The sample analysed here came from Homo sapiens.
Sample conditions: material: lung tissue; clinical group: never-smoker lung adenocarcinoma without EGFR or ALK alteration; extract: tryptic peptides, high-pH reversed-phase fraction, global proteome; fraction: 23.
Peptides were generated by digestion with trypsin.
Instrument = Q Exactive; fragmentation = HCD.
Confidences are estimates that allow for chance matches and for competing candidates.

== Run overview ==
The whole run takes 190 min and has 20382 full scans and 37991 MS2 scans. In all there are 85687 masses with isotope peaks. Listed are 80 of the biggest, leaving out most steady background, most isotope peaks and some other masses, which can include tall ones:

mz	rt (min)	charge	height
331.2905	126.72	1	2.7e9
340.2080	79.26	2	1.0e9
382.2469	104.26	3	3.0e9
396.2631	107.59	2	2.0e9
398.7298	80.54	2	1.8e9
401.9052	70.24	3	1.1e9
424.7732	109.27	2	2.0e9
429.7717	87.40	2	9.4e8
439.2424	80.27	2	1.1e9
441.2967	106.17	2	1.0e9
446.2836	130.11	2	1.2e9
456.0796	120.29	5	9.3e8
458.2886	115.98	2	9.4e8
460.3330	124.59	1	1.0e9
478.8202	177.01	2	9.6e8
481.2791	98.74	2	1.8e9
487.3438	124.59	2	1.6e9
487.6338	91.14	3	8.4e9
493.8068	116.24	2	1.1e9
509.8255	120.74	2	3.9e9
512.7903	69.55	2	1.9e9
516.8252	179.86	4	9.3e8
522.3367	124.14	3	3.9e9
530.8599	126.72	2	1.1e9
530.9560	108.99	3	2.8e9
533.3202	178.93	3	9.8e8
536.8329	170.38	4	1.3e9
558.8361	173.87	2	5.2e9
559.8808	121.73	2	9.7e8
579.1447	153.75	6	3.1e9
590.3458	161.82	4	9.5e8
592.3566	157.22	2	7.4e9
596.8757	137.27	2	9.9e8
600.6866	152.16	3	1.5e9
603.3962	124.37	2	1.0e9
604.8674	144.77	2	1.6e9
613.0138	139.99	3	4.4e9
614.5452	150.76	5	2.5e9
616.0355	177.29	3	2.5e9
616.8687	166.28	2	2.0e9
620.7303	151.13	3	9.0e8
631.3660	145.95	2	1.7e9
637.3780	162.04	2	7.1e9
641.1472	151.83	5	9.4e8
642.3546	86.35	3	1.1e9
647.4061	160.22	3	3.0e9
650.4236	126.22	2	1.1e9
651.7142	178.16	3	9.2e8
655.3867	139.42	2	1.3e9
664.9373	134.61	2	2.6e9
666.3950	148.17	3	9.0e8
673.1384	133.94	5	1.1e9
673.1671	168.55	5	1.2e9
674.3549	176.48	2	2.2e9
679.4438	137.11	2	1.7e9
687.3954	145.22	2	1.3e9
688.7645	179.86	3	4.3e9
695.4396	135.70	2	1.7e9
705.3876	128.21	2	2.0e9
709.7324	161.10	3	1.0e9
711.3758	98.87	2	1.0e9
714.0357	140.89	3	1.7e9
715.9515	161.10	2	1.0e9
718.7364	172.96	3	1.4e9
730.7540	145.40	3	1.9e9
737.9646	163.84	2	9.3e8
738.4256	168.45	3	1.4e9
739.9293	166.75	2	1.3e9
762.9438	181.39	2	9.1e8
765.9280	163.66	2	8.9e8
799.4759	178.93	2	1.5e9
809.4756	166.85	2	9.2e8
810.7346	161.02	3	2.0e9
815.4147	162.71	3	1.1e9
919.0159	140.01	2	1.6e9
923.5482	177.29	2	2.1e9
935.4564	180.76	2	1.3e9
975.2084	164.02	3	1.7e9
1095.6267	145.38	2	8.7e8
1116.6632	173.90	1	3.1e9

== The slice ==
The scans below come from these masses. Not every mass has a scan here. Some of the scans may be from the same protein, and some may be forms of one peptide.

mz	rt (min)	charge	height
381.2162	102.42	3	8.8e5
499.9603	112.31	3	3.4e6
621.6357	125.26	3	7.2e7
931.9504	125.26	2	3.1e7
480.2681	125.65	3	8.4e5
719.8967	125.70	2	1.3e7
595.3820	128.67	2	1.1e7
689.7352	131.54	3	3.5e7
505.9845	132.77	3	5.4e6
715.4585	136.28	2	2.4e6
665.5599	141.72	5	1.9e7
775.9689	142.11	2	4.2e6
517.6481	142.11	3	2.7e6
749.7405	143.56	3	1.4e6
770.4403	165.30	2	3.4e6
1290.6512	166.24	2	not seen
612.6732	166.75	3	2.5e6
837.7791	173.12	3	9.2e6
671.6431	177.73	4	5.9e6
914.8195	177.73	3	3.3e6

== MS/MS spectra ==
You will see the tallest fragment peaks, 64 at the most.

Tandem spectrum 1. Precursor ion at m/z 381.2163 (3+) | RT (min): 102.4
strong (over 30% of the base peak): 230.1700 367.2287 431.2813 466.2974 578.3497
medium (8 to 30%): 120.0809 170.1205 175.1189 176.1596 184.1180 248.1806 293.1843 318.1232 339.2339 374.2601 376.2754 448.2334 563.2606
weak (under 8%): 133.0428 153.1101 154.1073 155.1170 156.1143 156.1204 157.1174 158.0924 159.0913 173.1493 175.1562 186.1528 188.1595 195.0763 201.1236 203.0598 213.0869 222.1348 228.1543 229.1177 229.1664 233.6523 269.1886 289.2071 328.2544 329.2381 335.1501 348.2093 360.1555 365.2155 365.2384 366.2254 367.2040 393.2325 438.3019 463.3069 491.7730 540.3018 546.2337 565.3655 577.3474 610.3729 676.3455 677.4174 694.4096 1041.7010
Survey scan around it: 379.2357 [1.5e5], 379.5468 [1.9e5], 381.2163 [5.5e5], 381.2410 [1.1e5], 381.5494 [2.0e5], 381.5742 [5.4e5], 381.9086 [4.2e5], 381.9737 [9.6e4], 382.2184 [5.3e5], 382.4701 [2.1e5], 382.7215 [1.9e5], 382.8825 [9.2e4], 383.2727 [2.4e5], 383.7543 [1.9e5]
ID: (+229.16)-HVLDLC(+57.02)R [confident]
Protein: Exostosin-like 3 (EXTL3, O43909)
Annotation:
imm C(cam)	133.0428
y1-NH3	158.0924
y1	175.1189
b1²⁺	184.1180
internal LD-CO	201.1236
internal LD	229.1177
intact tag	230.1700
b2²⁺	233.6523
y2-NH3	318.1232
y2	335.1501
a1	339.2339
b1	367.2287
a2	438.3019
y3	448.2334
b2	466.2974
y4-NH3	546.2337
y4	563.2606
y5	676.3455
b4	694.4096

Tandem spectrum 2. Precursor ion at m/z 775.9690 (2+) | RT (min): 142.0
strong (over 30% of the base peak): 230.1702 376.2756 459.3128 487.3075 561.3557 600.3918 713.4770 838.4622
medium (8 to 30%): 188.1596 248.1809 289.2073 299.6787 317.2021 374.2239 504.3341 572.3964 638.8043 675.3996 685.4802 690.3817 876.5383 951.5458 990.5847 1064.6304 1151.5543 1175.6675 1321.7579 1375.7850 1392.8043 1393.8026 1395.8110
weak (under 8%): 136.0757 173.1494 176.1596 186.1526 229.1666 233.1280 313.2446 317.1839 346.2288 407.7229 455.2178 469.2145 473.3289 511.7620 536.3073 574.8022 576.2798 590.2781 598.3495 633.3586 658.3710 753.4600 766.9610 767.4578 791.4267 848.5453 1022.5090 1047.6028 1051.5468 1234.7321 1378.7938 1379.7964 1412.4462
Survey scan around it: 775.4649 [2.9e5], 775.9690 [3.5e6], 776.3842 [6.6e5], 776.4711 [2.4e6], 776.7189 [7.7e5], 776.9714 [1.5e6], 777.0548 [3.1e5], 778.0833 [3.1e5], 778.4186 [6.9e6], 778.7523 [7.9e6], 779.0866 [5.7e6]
ID: (+229.16)-SGLLLYNGQK(+229.16) [confident]
Protein: Agrin (AGRN, O00468)
Annotation:
imm Y	136.0757
intact tag	230.1702
a1	289.2073
b1	317.2021
a2	346.2288
b2	374.2239
y1	376.2756
a3	459.3128
b3	487.3075
y2	504.3341
y3	561.3557
a4	572.3964
b4	600.3918
y4-NH3	658.3710
y4	675.3996
a5	685.4802
b5	713.4770
parent-H2O²⁺	766.9610
parent-NH3²⁺	767.4578
y5	838.4622
a6	848.5453
b6	876.5383
y6	951.5458
b7	990.5847
b8	1047.6028
y7	1064.6304
b9	1175.6675
y9	1234.7321

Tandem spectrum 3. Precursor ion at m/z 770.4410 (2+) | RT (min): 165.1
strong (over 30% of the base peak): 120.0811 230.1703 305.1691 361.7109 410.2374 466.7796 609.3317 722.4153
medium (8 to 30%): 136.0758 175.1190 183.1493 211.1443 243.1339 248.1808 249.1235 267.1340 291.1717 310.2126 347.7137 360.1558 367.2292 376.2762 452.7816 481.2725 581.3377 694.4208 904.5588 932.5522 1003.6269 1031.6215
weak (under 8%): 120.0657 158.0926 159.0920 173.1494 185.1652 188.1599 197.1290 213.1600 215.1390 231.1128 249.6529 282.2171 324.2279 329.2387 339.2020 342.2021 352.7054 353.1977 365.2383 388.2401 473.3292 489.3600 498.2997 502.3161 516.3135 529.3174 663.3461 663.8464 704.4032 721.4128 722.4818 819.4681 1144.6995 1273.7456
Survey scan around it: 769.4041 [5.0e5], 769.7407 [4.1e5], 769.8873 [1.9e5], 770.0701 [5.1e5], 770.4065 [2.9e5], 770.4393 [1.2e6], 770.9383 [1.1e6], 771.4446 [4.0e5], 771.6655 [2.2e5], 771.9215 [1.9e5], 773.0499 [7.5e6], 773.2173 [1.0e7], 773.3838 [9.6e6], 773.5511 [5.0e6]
ID: (+229.16)-HNQLPLVIEFT [confident]
Protein: Protein disulfide-isomerase (P4HB, P07237)
Annotation:
y1	120.0657
imm F	120.0811
internal LP-CO	183.1493
internal LV-CO	185.1652
internal LP	211.1443
internal LV	213.1600
internal IE-CO	215.1390
intact tag	230.1703
internal IE	243.1339
y2-H2O	249.1235
y2	267.1340
internal PLV	310.2126
internal LPL	324.2279
internal QLP	339.2020
internal VIE	342.2021
b1	367.2292
b5²⁺	410.2374
b6²⁺	466.7796
b2	481.2725
b7²⁺	516.3135
a3	581.3377
b3	609.3317
a4	694.4208
b4-H2O	704.4032
y6	721.4128
b4	722.4153
b5	819.4681
a6	904.5588
b6	932.5522
a7	1003.6269
b7	1031.6215
b8	1144.6995
b9	1273.7456

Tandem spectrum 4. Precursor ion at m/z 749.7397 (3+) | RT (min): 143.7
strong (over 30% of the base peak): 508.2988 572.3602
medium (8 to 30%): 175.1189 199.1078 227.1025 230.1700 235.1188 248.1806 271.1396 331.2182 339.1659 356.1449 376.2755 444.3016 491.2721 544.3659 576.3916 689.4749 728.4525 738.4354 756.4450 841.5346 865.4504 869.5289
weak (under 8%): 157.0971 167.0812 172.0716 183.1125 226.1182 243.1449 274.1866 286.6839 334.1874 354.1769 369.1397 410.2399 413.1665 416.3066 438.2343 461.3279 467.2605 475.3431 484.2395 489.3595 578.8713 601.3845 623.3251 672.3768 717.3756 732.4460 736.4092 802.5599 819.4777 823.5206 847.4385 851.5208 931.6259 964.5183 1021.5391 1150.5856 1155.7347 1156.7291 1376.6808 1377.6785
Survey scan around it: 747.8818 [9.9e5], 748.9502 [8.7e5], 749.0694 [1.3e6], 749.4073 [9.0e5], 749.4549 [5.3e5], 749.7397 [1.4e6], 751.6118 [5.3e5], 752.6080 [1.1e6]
ID: (+229.16)-TLQPSLPEEGVELDPHVR isolated at M+2 [confident]
Protein: Dedicator of cytokinesis protein 8 (DOCK8, Q8NF50)
Annotation:
internal GV	157.0971
y1	175.1189
internal PE-CO	199.1078
internal QP	226.1182
internal PE	227.1025
intact tag	230.1700
internal PH	235.1188
y2	274.1866
b1	331.2182
internal PHV	334.1874
internal PEE	356.1449
internal PEEG	413.1665
a2	416.3066
b2	444.3016
y4-NH3	491.2721
y4	508.2988
a3	544.3659
b3	572.3602
y5	623.3251
a5	728.4525
y6	736.4092
b5-H2O	738.4354
b5	756.4450
a6	841.5346
y7-H2O	847.4385
b6-H2O	851.5208
y7	865.4504
b6	869.5289
y8	964.5183
y9	1021.5391
y10	1150.5856
y12	1376.6808
y12 M+1	1377.6785

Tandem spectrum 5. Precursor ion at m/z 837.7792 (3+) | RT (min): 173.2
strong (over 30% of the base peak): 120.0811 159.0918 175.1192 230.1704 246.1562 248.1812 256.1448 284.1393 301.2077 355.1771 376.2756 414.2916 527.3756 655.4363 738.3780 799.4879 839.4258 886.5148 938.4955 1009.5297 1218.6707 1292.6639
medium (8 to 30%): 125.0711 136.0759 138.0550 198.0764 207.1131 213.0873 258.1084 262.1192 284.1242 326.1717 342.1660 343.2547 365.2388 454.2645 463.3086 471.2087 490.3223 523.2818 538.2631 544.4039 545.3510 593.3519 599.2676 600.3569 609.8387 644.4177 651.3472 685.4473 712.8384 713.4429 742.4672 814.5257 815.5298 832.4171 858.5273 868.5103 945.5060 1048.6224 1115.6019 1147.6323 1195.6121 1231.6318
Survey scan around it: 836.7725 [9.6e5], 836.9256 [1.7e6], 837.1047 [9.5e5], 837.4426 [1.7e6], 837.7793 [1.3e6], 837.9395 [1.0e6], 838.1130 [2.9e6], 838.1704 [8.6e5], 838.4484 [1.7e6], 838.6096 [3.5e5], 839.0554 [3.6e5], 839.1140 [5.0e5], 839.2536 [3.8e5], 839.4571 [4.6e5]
ID: (+229.16)-AILQSGSFNAPWAVTSLYEAR isolated at M+1 [confident]
Protein: Cholinesterase (BCHE, P06276)
Annotation:
imm F	120.0811
imm Y	136.0759
imm W	159.0918
y1	175.1192
intact tag	230.1704
y2	246.1562
internal PW-CO	256.1448
internal FN	262.1192
internal PW	284.1393
b1	301.2077
internal APW	355.1771
b2	414.2916
b3	527.3756
y4	538.2631
y5	651.3472
b4	655.4363
y6	738.3780
b5	742.4672
b6	799.4879
y7	839.4258
a7	858.5273
b7-H2O	868.5103
b7	886.5148
y8	938.4955
y9	1009.5297
b9	1147.6323
y10	1195.6121
b10	1218.6707
y11	1292.6639

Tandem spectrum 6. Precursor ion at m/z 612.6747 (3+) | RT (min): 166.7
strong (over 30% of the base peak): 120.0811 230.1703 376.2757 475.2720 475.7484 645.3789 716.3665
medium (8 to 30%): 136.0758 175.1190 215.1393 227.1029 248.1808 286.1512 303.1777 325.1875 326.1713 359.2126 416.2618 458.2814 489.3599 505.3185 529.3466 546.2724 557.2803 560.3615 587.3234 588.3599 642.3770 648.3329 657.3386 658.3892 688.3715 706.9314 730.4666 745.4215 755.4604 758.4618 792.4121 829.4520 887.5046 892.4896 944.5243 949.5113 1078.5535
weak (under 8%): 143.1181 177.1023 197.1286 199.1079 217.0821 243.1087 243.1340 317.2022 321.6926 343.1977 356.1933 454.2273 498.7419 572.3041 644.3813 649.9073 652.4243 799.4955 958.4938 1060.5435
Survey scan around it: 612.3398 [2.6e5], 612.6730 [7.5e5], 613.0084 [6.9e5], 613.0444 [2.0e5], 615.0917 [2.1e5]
ID: (+229.16)-STGIGIEGFSELIQR [confident]
Protein: Polyunsaturated fatty acid lipoxygenase ALOX15B (ALOX15B, O15296)
Annotation:
imm F	120.0811
y1	175.1190
internal IE-CO	215.1393
internal SE	217.0821
intact tag	230.1703
internal IE	243.1340
y2-NH3	286.1512
y2	303.1777
b1	317.2022
y3	416.2618
b3	475.2720
y4	529.3466
a4	560.3615
y10-H2O²⁺	587.3234
b4	588.3599
b5	645.3789
y5	658.3892
a6	730.4666
y6	745.4215
b6	758.4618
b7	887.5046
y7	892.4896
b8	944.5243
y8	949.5113
y9-H2O	1060.5435
y9	1078.5535

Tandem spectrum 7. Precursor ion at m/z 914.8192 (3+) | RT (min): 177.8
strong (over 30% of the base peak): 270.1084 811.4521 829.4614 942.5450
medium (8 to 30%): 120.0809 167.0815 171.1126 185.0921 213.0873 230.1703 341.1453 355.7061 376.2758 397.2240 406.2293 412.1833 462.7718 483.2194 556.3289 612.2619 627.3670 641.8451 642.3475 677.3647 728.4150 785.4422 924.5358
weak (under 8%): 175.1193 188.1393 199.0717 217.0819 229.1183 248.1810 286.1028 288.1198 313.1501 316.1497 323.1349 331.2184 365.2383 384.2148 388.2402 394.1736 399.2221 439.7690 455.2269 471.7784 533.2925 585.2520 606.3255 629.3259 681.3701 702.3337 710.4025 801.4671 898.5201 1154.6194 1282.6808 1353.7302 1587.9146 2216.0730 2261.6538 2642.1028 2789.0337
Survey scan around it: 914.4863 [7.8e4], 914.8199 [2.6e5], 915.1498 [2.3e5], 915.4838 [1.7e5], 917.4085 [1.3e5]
ID: (+229.16)-TGPAATTLPDGAAAESLVESSEVAVIG [fairly confident]
Protein: Protein disulfide-isomerase (P4HB, P07237)
Annotation:
y2-H2O	171.1126
internal PD-CO	185.0921
internal ES-H2O	199.0717
internal PD	213.0873
internal ES	217.0819
internal VE	229.1183
intact tag	230.1703
internal PDG	270.1084
internal AES	288.1198
internal VES	316.1497
b1	331.2184
internal PDGA	341.1453
b2	388.2402
internal EVAV	399.2221
internal PDGAA	412.1833
internal PDGAAA	483.2194
b4	556.3289
b5	627.3670
b6-H2O	710.4025
b6	728.4150
a7	801.4671
b7-H2O	811.4521
b7	829.4614
b8-H2O	924.5358
b8	942.5450
b10	1154.6194
b12	1282.6808
b13	1353.7302

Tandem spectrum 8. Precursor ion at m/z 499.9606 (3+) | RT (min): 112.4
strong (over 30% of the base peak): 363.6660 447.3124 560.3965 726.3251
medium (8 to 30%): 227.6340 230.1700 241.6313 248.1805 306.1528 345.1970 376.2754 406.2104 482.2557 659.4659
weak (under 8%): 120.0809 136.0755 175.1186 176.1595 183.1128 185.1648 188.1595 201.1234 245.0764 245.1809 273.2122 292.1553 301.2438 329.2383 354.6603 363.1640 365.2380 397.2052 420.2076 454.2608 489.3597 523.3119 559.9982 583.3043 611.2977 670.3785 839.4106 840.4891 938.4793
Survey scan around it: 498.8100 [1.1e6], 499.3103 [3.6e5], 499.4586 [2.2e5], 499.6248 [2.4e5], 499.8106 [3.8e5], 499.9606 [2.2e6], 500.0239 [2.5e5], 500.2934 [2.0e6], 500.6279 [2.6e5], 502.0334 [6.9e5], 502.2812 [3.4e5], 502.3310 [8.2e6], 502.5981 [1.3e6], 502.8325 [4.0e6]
ID: (+229.16)-DHEN(+0.98)IVIAK(+229.16) [confident]
Protein: Protein disulfide-isomerase (P4HB, P07237)
Annotation:
intact tag	230.1700
b2²⁺	241.6313
internal EN(+0.98)	245.0764
b3²⁺	306.1528
b1	345.1970
b4-H2O²⁺	354.6603
b4²⁺	363.6660
y1	376.2754
b5²⁺	420.2076
y2	447.3124
a2	454.2608
b2	482.2557
y3	560.3965
a3	583.3043
b3	611.2977
y4	659.4659
b4	726.3251
b5	839.4106
b6	938.4793

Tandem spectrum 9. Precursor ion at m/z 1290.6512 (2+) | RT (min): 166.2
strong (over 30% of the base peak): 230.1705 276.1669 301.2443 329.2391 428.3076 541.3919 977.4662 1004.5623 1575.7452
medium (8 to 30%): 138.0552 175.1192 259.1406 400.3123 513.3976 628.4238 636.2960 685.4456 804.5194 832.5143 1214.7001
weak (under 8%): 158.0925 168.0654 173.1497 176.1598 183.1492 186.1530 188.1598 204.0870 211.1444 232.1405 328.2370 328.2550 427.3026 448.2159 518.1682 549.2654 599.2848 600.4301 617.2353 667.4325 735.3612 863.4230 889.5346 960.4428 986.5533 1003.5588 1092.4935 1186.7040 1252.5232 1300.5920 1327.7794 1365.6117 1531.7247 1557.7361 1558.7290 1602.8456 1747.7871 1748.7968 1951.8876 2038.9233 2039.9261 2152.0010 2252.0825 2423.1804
ID: (+229.16)-VVISGFGDPLIC(+57.02)DNQVSTGDTR isolated at M+1 [confident]
Protein: Agrin (AGRN, O00468)
Annotation:
y1-NH3	158.0925
y1	175.1192
internal PL-CO	183.1492
internal PL	211.1444
intact tag	230.1705
y2-NH3	259.1406
y2	276.1669
a1	301.2443
b1	329.2391
a2	400.3123
b2	428.3076
y4	448.2159
a3	513.3976
internal C(+57.02)DNQ	518.1682
b3	541.3919
y5	549.2654
internal PLIC(+57.02)D	599.2848
a4	600.4301
b4	628.4238
y6	636.2960
b5-H2O	667.4325
b5	685.4456
y7	735.3612
a6	804.5194
b6	832.5143
y8	863.4230
b7	889.5346
y9-NH3	960.4428
y9	977.4662
b8-H2O	986.5533
b8	1004.5623
y10	1092.4935
a10	1186.7040
b10	1214.7001
y11	1252.5232
b11	1327.7794
y12	1365.6117
y14-H2O	1557.7361
y14-NH3	1558.7290
y14	1575.7452
b13	1602.8456
y16	1747.7871
y16 M+1	1748.7968
y18	1951.8876
y19	2038.9233
y19 M+1	2039.9261
y20	2152.0010

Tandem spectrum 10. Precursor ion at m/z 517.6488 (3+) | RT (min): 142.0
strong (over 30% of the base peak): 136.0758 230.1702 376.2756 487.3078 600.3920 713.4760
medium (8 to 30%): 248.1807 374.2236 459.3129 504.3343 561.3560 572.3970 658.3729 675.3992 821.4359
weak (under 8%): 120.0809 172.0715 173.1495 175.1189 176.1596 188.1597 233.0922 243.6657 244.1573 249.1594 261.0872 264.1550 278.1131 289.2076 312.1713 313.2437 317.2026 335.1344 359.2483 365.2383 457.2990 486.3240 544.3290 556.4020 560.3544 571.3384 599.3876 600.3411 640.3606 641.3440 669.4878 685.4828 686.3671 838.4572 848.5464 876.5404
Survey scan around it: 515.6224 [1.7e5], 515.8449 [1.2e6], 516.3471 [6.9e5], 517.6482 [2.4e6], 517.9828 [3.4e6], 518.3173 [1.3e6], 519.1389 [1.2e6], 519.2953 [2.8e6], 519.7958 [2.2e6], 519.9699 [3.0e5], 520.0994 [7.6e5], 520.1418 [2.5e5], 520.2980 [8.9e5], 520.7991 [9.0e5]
Same neutral mass as scan 2, at another charge and at about the same time. Recurring here: scan 2's b4, b5, b6, y1, y2, y3, y4 and y5.
ID: (+229.16)-SGLLLYNGQK(+229.16) [confident]
Protein: Agrin (AGRN, O00468)
Annotation:
imm Y	136.0758
internal NG	172.0715
intact tag	230.1702
y2-NH3²⁺	244.1573
internal YN	278.1131
a1	289.2076
b1	317.2026
internal YNG	335.1344
y1-NH3	359.2483
b2	374.2236
y1	376.2756
a3	459.3129
y2-H2O	486.3240
b3	487.3078
y2	504.3343
y3-NH3	544.3290
y3	561.3560
a4	572.3970
b4	600.3920
y4-NH3	658.3729
y4	675.3992
a5	685.4828
b5	713.4760
y5-NH3	821.4359
y5	838.4572
a6	848.5464
b6	876.5404

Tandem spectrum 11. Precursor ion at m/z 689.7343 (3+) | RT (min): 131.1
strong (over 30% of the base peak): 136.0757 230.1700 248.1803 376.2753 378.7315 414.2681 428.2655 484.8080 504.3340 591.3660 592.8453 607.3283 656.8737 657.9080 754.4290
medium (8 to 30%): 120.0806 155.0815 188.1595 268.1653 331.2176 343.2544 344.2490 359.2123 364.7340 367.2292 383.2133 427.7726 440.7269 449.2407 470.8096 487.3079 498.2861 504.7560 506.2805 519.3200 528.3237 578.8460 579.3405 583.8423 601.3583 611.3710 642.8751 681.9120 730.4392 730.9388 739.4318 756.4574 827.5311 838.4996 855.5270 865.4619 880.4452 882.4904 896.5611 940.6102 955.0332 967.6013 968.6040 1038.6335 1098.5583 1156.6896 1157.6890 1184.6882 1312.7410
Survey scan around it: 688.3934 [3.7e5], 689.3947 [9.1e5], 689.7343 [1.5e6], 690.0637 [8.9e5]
ID: (+229.16)-RELQVLSEQYSQK(+229.16) isolated at M+1 [fairly confident]
Protein: TRIO and F-actin-binding protein (TRIOBP, Q9H2D6)
Annotation:
imm Y	136.0757
intact tag	230.1700
y1	376.2753
b4²⁺	378.7315
b5²⁺	428.2655
b6²⁺	484.8080
y2-NH3	487.3079
b2-NH3	498.2861
y2	504.3340
b7-H2O²⁺	519.3200
b7²⁺	528.3237
b8-H2O²⁺	583.8423
y3	591.3660
b8²⁺	592.8453
b3-NH3	611.3710
b9²⁺	656.8737
b4-NH3	739.4318
y4	754.4290
b4	756.4574
a5	827.5311
b5-NH3	838.4996
b5	855.5270
y5-NH3	865.4619
y5	882.4904
a6	940.6102
b6	968.6040
y7	1098.5583
a8	1156.6896
a8 M+1	1157.6890
b8	1184.6882
b9	1312.7410

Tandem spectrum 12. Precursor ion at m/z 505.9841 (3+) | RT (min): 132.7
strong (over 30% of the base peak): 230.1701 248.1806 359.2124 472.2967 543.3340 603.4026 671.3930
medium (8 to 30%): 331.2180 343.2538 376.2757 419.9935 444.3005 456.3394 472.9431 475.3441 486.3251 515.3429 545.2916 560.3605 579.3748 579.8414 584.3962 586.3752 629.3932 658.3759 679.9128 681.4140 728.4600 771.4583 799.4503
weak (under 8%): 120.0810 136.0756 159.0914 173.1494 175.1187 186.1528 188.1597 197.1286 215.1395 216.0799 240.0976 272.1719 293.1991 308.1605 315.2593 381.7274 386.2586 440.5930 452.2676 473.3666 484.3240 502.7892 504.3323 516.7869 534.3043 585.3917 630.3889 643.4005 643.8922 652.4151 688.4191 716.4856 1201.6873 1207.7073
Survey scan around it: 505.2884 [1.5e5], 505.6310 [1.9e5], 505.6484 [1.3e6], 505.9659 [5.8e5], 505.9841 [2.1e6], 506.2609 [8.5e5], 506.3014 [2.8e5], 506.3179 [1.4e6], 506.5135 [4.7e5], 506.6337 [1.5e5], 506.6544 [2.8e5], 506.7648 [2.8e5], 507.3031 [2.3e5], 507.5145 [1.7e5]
ID: (+229.16)-EWLIVNRK(+229.16) [confident]
Protein: Dedicator of cytokinesis protein 8 (DOCK8, Q8NF50)
Annotation:
imm W	159.0914
intact tag	230.1701
a1	331.2180
b1	359.2124
y1	376.2757
b2	545.2916
y7²⁺	579.3748
y3-NH3	629.3932
b3	658.3759
y4-NH3	728.4600
b4	771.4583

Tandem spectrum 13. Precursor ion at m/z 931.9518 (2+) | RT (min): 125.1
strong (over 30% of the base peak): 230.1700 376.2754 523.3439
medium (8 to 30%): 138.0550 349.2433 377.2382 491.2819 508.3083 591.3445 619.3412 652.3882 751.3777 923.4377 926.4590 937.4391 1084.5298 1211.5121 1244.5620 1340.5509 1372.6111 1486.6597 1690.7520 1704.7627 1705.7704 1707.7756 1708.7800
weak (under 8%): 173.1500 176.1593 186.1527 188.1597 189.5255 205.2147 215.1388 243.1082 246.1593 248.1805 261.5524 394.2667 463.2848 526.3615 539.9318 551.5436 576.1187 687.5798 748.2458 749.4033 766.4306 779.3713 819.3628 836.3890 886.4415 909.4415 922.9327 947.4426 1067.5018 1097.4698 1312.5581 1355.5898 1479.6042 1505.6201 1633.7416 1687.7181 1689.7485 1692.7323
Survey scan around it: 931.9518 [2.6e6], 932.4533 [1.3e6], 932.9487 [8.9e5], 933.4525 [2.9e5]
ID: (+229.16)-FNQC(+57.02)GTC(+57.02)NEFK(+229.16) [confident]
Protein: Cathepsin Z (CTSZ, Q9UBR2)
Annotation:
intact tag	230.1700
internal NQ	243.1082
a1	349.2433
y1	376.2754
b1	377.2382
a2	463.2848
b2	491.2819
y2	523.3439
a3	591.3445
b3	619.3412
y3	652.3882
y4-NH3	749.4033
a4	751.3777
y4	766.4306
b4	779.3713
b5-NH3	819.3628
b5	836.3890
y5-NH3	909.4415
parent-NH3²⁺	923.4377
y5	926.4590
b6	937.4391
y7-NH3	1067.5018
y7	1084.5298
b7	1097.4698
b8	1211.5121
y8	1244.5620
a9	1312.5581
b9	1340.5509
y9-NH3	1355.5898
y9	1372.6111
y10	1486.6597

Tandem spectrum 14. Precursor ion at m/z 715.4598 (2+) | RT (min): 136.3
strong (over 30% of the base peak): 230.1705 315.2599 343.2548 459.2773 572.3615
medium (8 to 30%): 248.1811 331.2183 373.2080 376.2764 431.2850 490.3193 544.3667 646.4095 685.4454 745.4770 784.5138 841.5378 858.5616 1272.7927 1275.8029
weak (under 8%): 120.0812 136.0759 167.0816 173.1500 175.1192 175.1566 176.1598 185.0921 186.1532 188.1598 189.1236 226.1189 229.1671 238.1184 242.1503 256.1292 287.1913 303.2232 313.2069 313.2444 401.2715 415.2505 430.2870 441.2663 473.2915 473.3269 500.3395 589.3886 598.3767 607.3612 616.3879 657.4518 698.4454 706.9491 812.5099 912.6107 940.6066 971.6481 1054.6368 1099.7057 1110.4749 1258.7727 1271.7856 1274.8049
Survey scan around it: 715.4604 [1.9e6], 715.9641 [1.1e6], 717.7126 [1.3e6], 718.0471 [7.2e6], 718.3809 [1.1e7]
ID: (+229.16)-TQILVGVNK(+229.16) [confident]
Protein: Cholinesterase (BCHE, P06276)
Annotation:
intact tag	230.1705
internal QI	242.1503
a1	303.2232
b1	331.2183
y1	376.2764
a2	431.2850
b2-H2O	441.2663
b2	459.2773
y2-NH3	473.2915
y2	490.3193
a3	544.3667
b3	572.3615
y3	589.3886
y4	646.4095
a4	657.4518
b4	685.4454
parent-NH3²⁺	706.9491
y5	745.4770
b5	784.5138
b6	841.5378
y6	858.5616
a7	912.6107
b7	940.6066
y7	971.6481
y8	1099.7057

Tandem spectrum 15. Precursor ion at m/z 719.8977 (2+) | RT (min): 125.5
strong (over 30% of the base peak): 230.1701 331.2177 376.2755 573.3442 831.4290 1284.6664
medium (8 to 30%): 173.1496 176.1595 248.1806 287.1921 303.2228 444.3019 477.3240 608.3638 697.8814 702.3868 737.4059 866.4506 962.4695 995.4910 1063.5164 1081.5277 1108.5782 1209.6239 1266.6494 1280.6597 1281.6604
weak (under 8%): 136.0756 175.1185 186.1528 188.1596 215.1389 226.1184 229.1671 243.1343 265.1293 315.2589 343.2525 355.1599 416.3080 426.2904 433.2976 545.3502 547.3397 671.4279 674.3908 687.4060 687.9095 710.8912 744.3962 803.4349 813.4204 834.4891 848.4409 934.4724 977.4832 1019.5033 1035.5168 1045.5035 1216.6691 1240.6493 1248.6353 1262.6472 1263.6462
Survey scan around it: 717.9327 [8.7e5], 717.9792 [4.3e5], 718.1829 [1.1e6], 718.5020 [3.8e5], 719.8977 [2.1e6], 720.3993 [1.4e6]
ID: (+229.16)-TLEEEMTK(+229.16) [confident]
Protein: Protein disulfide-isomerase (P4HB, P07237)
Annotation:
internal LE-CO	215.1389
intact tag	230.1701
internal LE	243.1343
a1	303.2228
b1	331.2177
y1	376.2755
a2	416.3080
b2-H2O	426.2904
b2	444.3019
y2	477.3240
a3	545.3502
b3	573.3442
y3	608.3638
a4	674.3908
b4	702.3868
parent-H2O²⁺	710.8912
y4	737.4059
a5	803.4349
b5-H2O	813.4204
b5	831.4290
y5-H2O	848.4409
y5	866.4506
a6	934.4724
b6	962.4695
y6-H2O	977.4832
y6	995.4910
a7	1035.5168
b7-H2O	1045.5035
b7	1063.5164
y7	1108.5782

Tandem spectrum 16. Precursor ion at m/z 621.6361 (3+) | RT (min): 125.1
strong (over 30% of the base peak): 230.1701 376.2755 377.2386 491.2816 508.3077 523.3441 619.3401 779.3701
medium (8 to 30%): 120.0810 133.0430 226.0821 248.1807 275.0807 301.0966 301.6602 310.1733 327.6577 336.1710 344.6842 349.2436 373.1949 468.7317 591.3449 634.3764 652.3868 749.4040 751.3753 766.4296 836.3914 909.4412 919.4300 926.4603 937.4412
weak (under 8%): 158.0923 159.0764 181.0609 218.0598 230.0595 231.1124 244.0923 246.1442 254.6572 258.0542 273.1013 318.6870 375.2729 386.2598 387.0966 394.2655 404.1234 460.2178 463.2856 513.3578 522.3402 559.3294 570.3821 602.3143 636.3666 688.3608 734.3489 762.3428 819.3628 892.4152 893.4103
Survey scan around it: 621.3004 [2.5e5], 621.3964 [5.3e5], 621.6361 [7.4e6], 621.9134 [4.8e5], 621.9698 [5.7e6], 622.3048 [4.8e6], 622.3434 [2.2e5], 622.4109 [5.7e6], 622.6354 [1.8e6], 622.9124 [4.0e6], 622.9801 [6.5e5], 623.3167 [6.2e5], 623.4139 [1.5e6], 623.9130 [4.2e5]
Same neutral mass as scan 13, at another charge and at about the same time. Shared peaks include that scan's b4, b5, b6, y1, y2, y3, y4 and y5.
ID: (+229.16)-FNQC(+57.02)GTC(+57.02)NEFK(+229.16) [confident]
Protein: Cathepsin Z (CTSZ, Q9UBR2)
Annotation:
imm F	120.0810
imm C(cam)	133.0430
internal GT	159.0764
internal C(+57.02)G	218.0598
internal NE-H2O	226.0821
intact tag	230.1701
internal NE	244.0923
internal C(+57.02)N	275.0807
a1	349.2436
y1	376.2755
b1	377.2386
internal C(+57.02)NE	404.1234
a2	463.2856
b2	491.2816
y2	523.3441
a3	591.3449
b3-NH3	602.3143
b3	619.3401
y3-H2O	634.3764
y3	652.3868
y4-NH3	749.4040
a4	751.3753
b4-NH3	762.3428
y4	766.4296
b4	779.3701
b5-NH3	819.3628
b5	836.3914
y5-NH3	909.4412
b6-H2O	919.4300
y5	926.4603
b6	937.4412

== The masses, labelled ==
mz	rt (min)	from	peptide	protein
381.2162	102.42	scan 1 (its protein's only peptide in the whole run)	(+229.16)-HVLDLC(+57.02)R	EXTL3 (rests on one peptide)
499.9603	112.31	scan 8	(+229.16)-DHEN(+0.98)IVIAK(+229.16)	P4HB
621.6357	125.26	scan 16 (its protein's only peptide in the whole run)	(+229.16)-FNQC(+57.02)GTC(+57.02)NEFK(+229.16)	CTSZ (rests on one peptide)
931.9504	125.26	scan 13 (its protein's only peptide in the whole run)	(+229.16)-FNQC(+57.02)GTC(+57.02)NEFK(+229.16)	CTSZ (rests on one peptide)
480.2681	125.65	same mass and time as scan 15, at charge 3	(+229.16)-TLEEEMTK(+229.16)	P4HB
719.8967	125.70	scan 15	(+229.16)-TLEEEMTK(+229.16)	P4HB
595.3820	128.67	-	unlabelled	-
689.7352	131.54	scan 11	(+229.16)-RELQVLSEQYSQK(+229.16) isolated at M+1	TRIOBP
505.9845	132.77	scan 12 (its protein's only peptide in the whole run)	(+229.16)-EWLIVNRK(+229.16)	DOCK8 (rests on one peptide)
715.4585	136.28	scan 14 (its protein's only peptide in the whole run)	(+229.16)-TQILVGVNK(+229.16)	BCHE (rests on one peptide)
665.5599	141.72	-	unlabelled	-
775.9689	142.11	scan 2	(+229.16)-SGLLLYNGQK(+229.16)	AGRN
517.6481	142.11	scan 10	(+229.16)-SGLLLYNGQK(+229.16)	AGRN
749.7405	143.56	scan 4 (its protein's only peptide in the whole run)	(+229.16)-TLQPSLPEEGVELDPHVR isolated at M+2	DOCK8 (rests on one peptide)
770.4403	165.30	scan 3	(+229.16)-HNQLPLVIEFT	P4HB
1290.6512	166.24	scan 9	(+229.16)-VVISGFGDPLIC(+57.02)DNQVSTGDTR isolated at M+1	AGRN
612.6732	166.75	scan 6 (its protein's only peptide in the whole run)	(+229.16)-STGIGIEGFSELIQR	ALOX15B (rests on one peptide)
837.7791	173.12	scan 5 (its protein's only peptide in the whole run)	(+229.16)-AILQSGSFNAPWAVTSLYEAR isolated at M+1	BCHE (rests on one peptide)
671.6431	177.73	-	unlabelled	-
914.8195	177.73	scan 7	(+229.16)-TGPAATTLPDGAAAESLVESSEVAVIG	P4HB

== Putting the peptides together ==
- Scans 2, 9 and 10: 2 peptides of Agrin (AGRN, O00468). These scans cover residues 92-113 and 1674-1683 of its 2068 residues.
- Scans 3, 7, 8 and 15: 4 peptides of Protein disulfide-isomerase (P4HB, P07237). These scans cover residues 133-159, 231-241, 319-326 and 416-424 of its 508 residues.
- Scans 4 and 12: 2 peptides of Dedicator of cytokinesis protein 8 (DOCK8, Q8NF50). These scans cover residues 102-119 and 128-135 of its 2099 residues.
- Scans 5 and 14: 2 peptides of Cholinesterase (BCHE, P06276). These scans cover residues 248-268 and 343-351 of its 602 residues.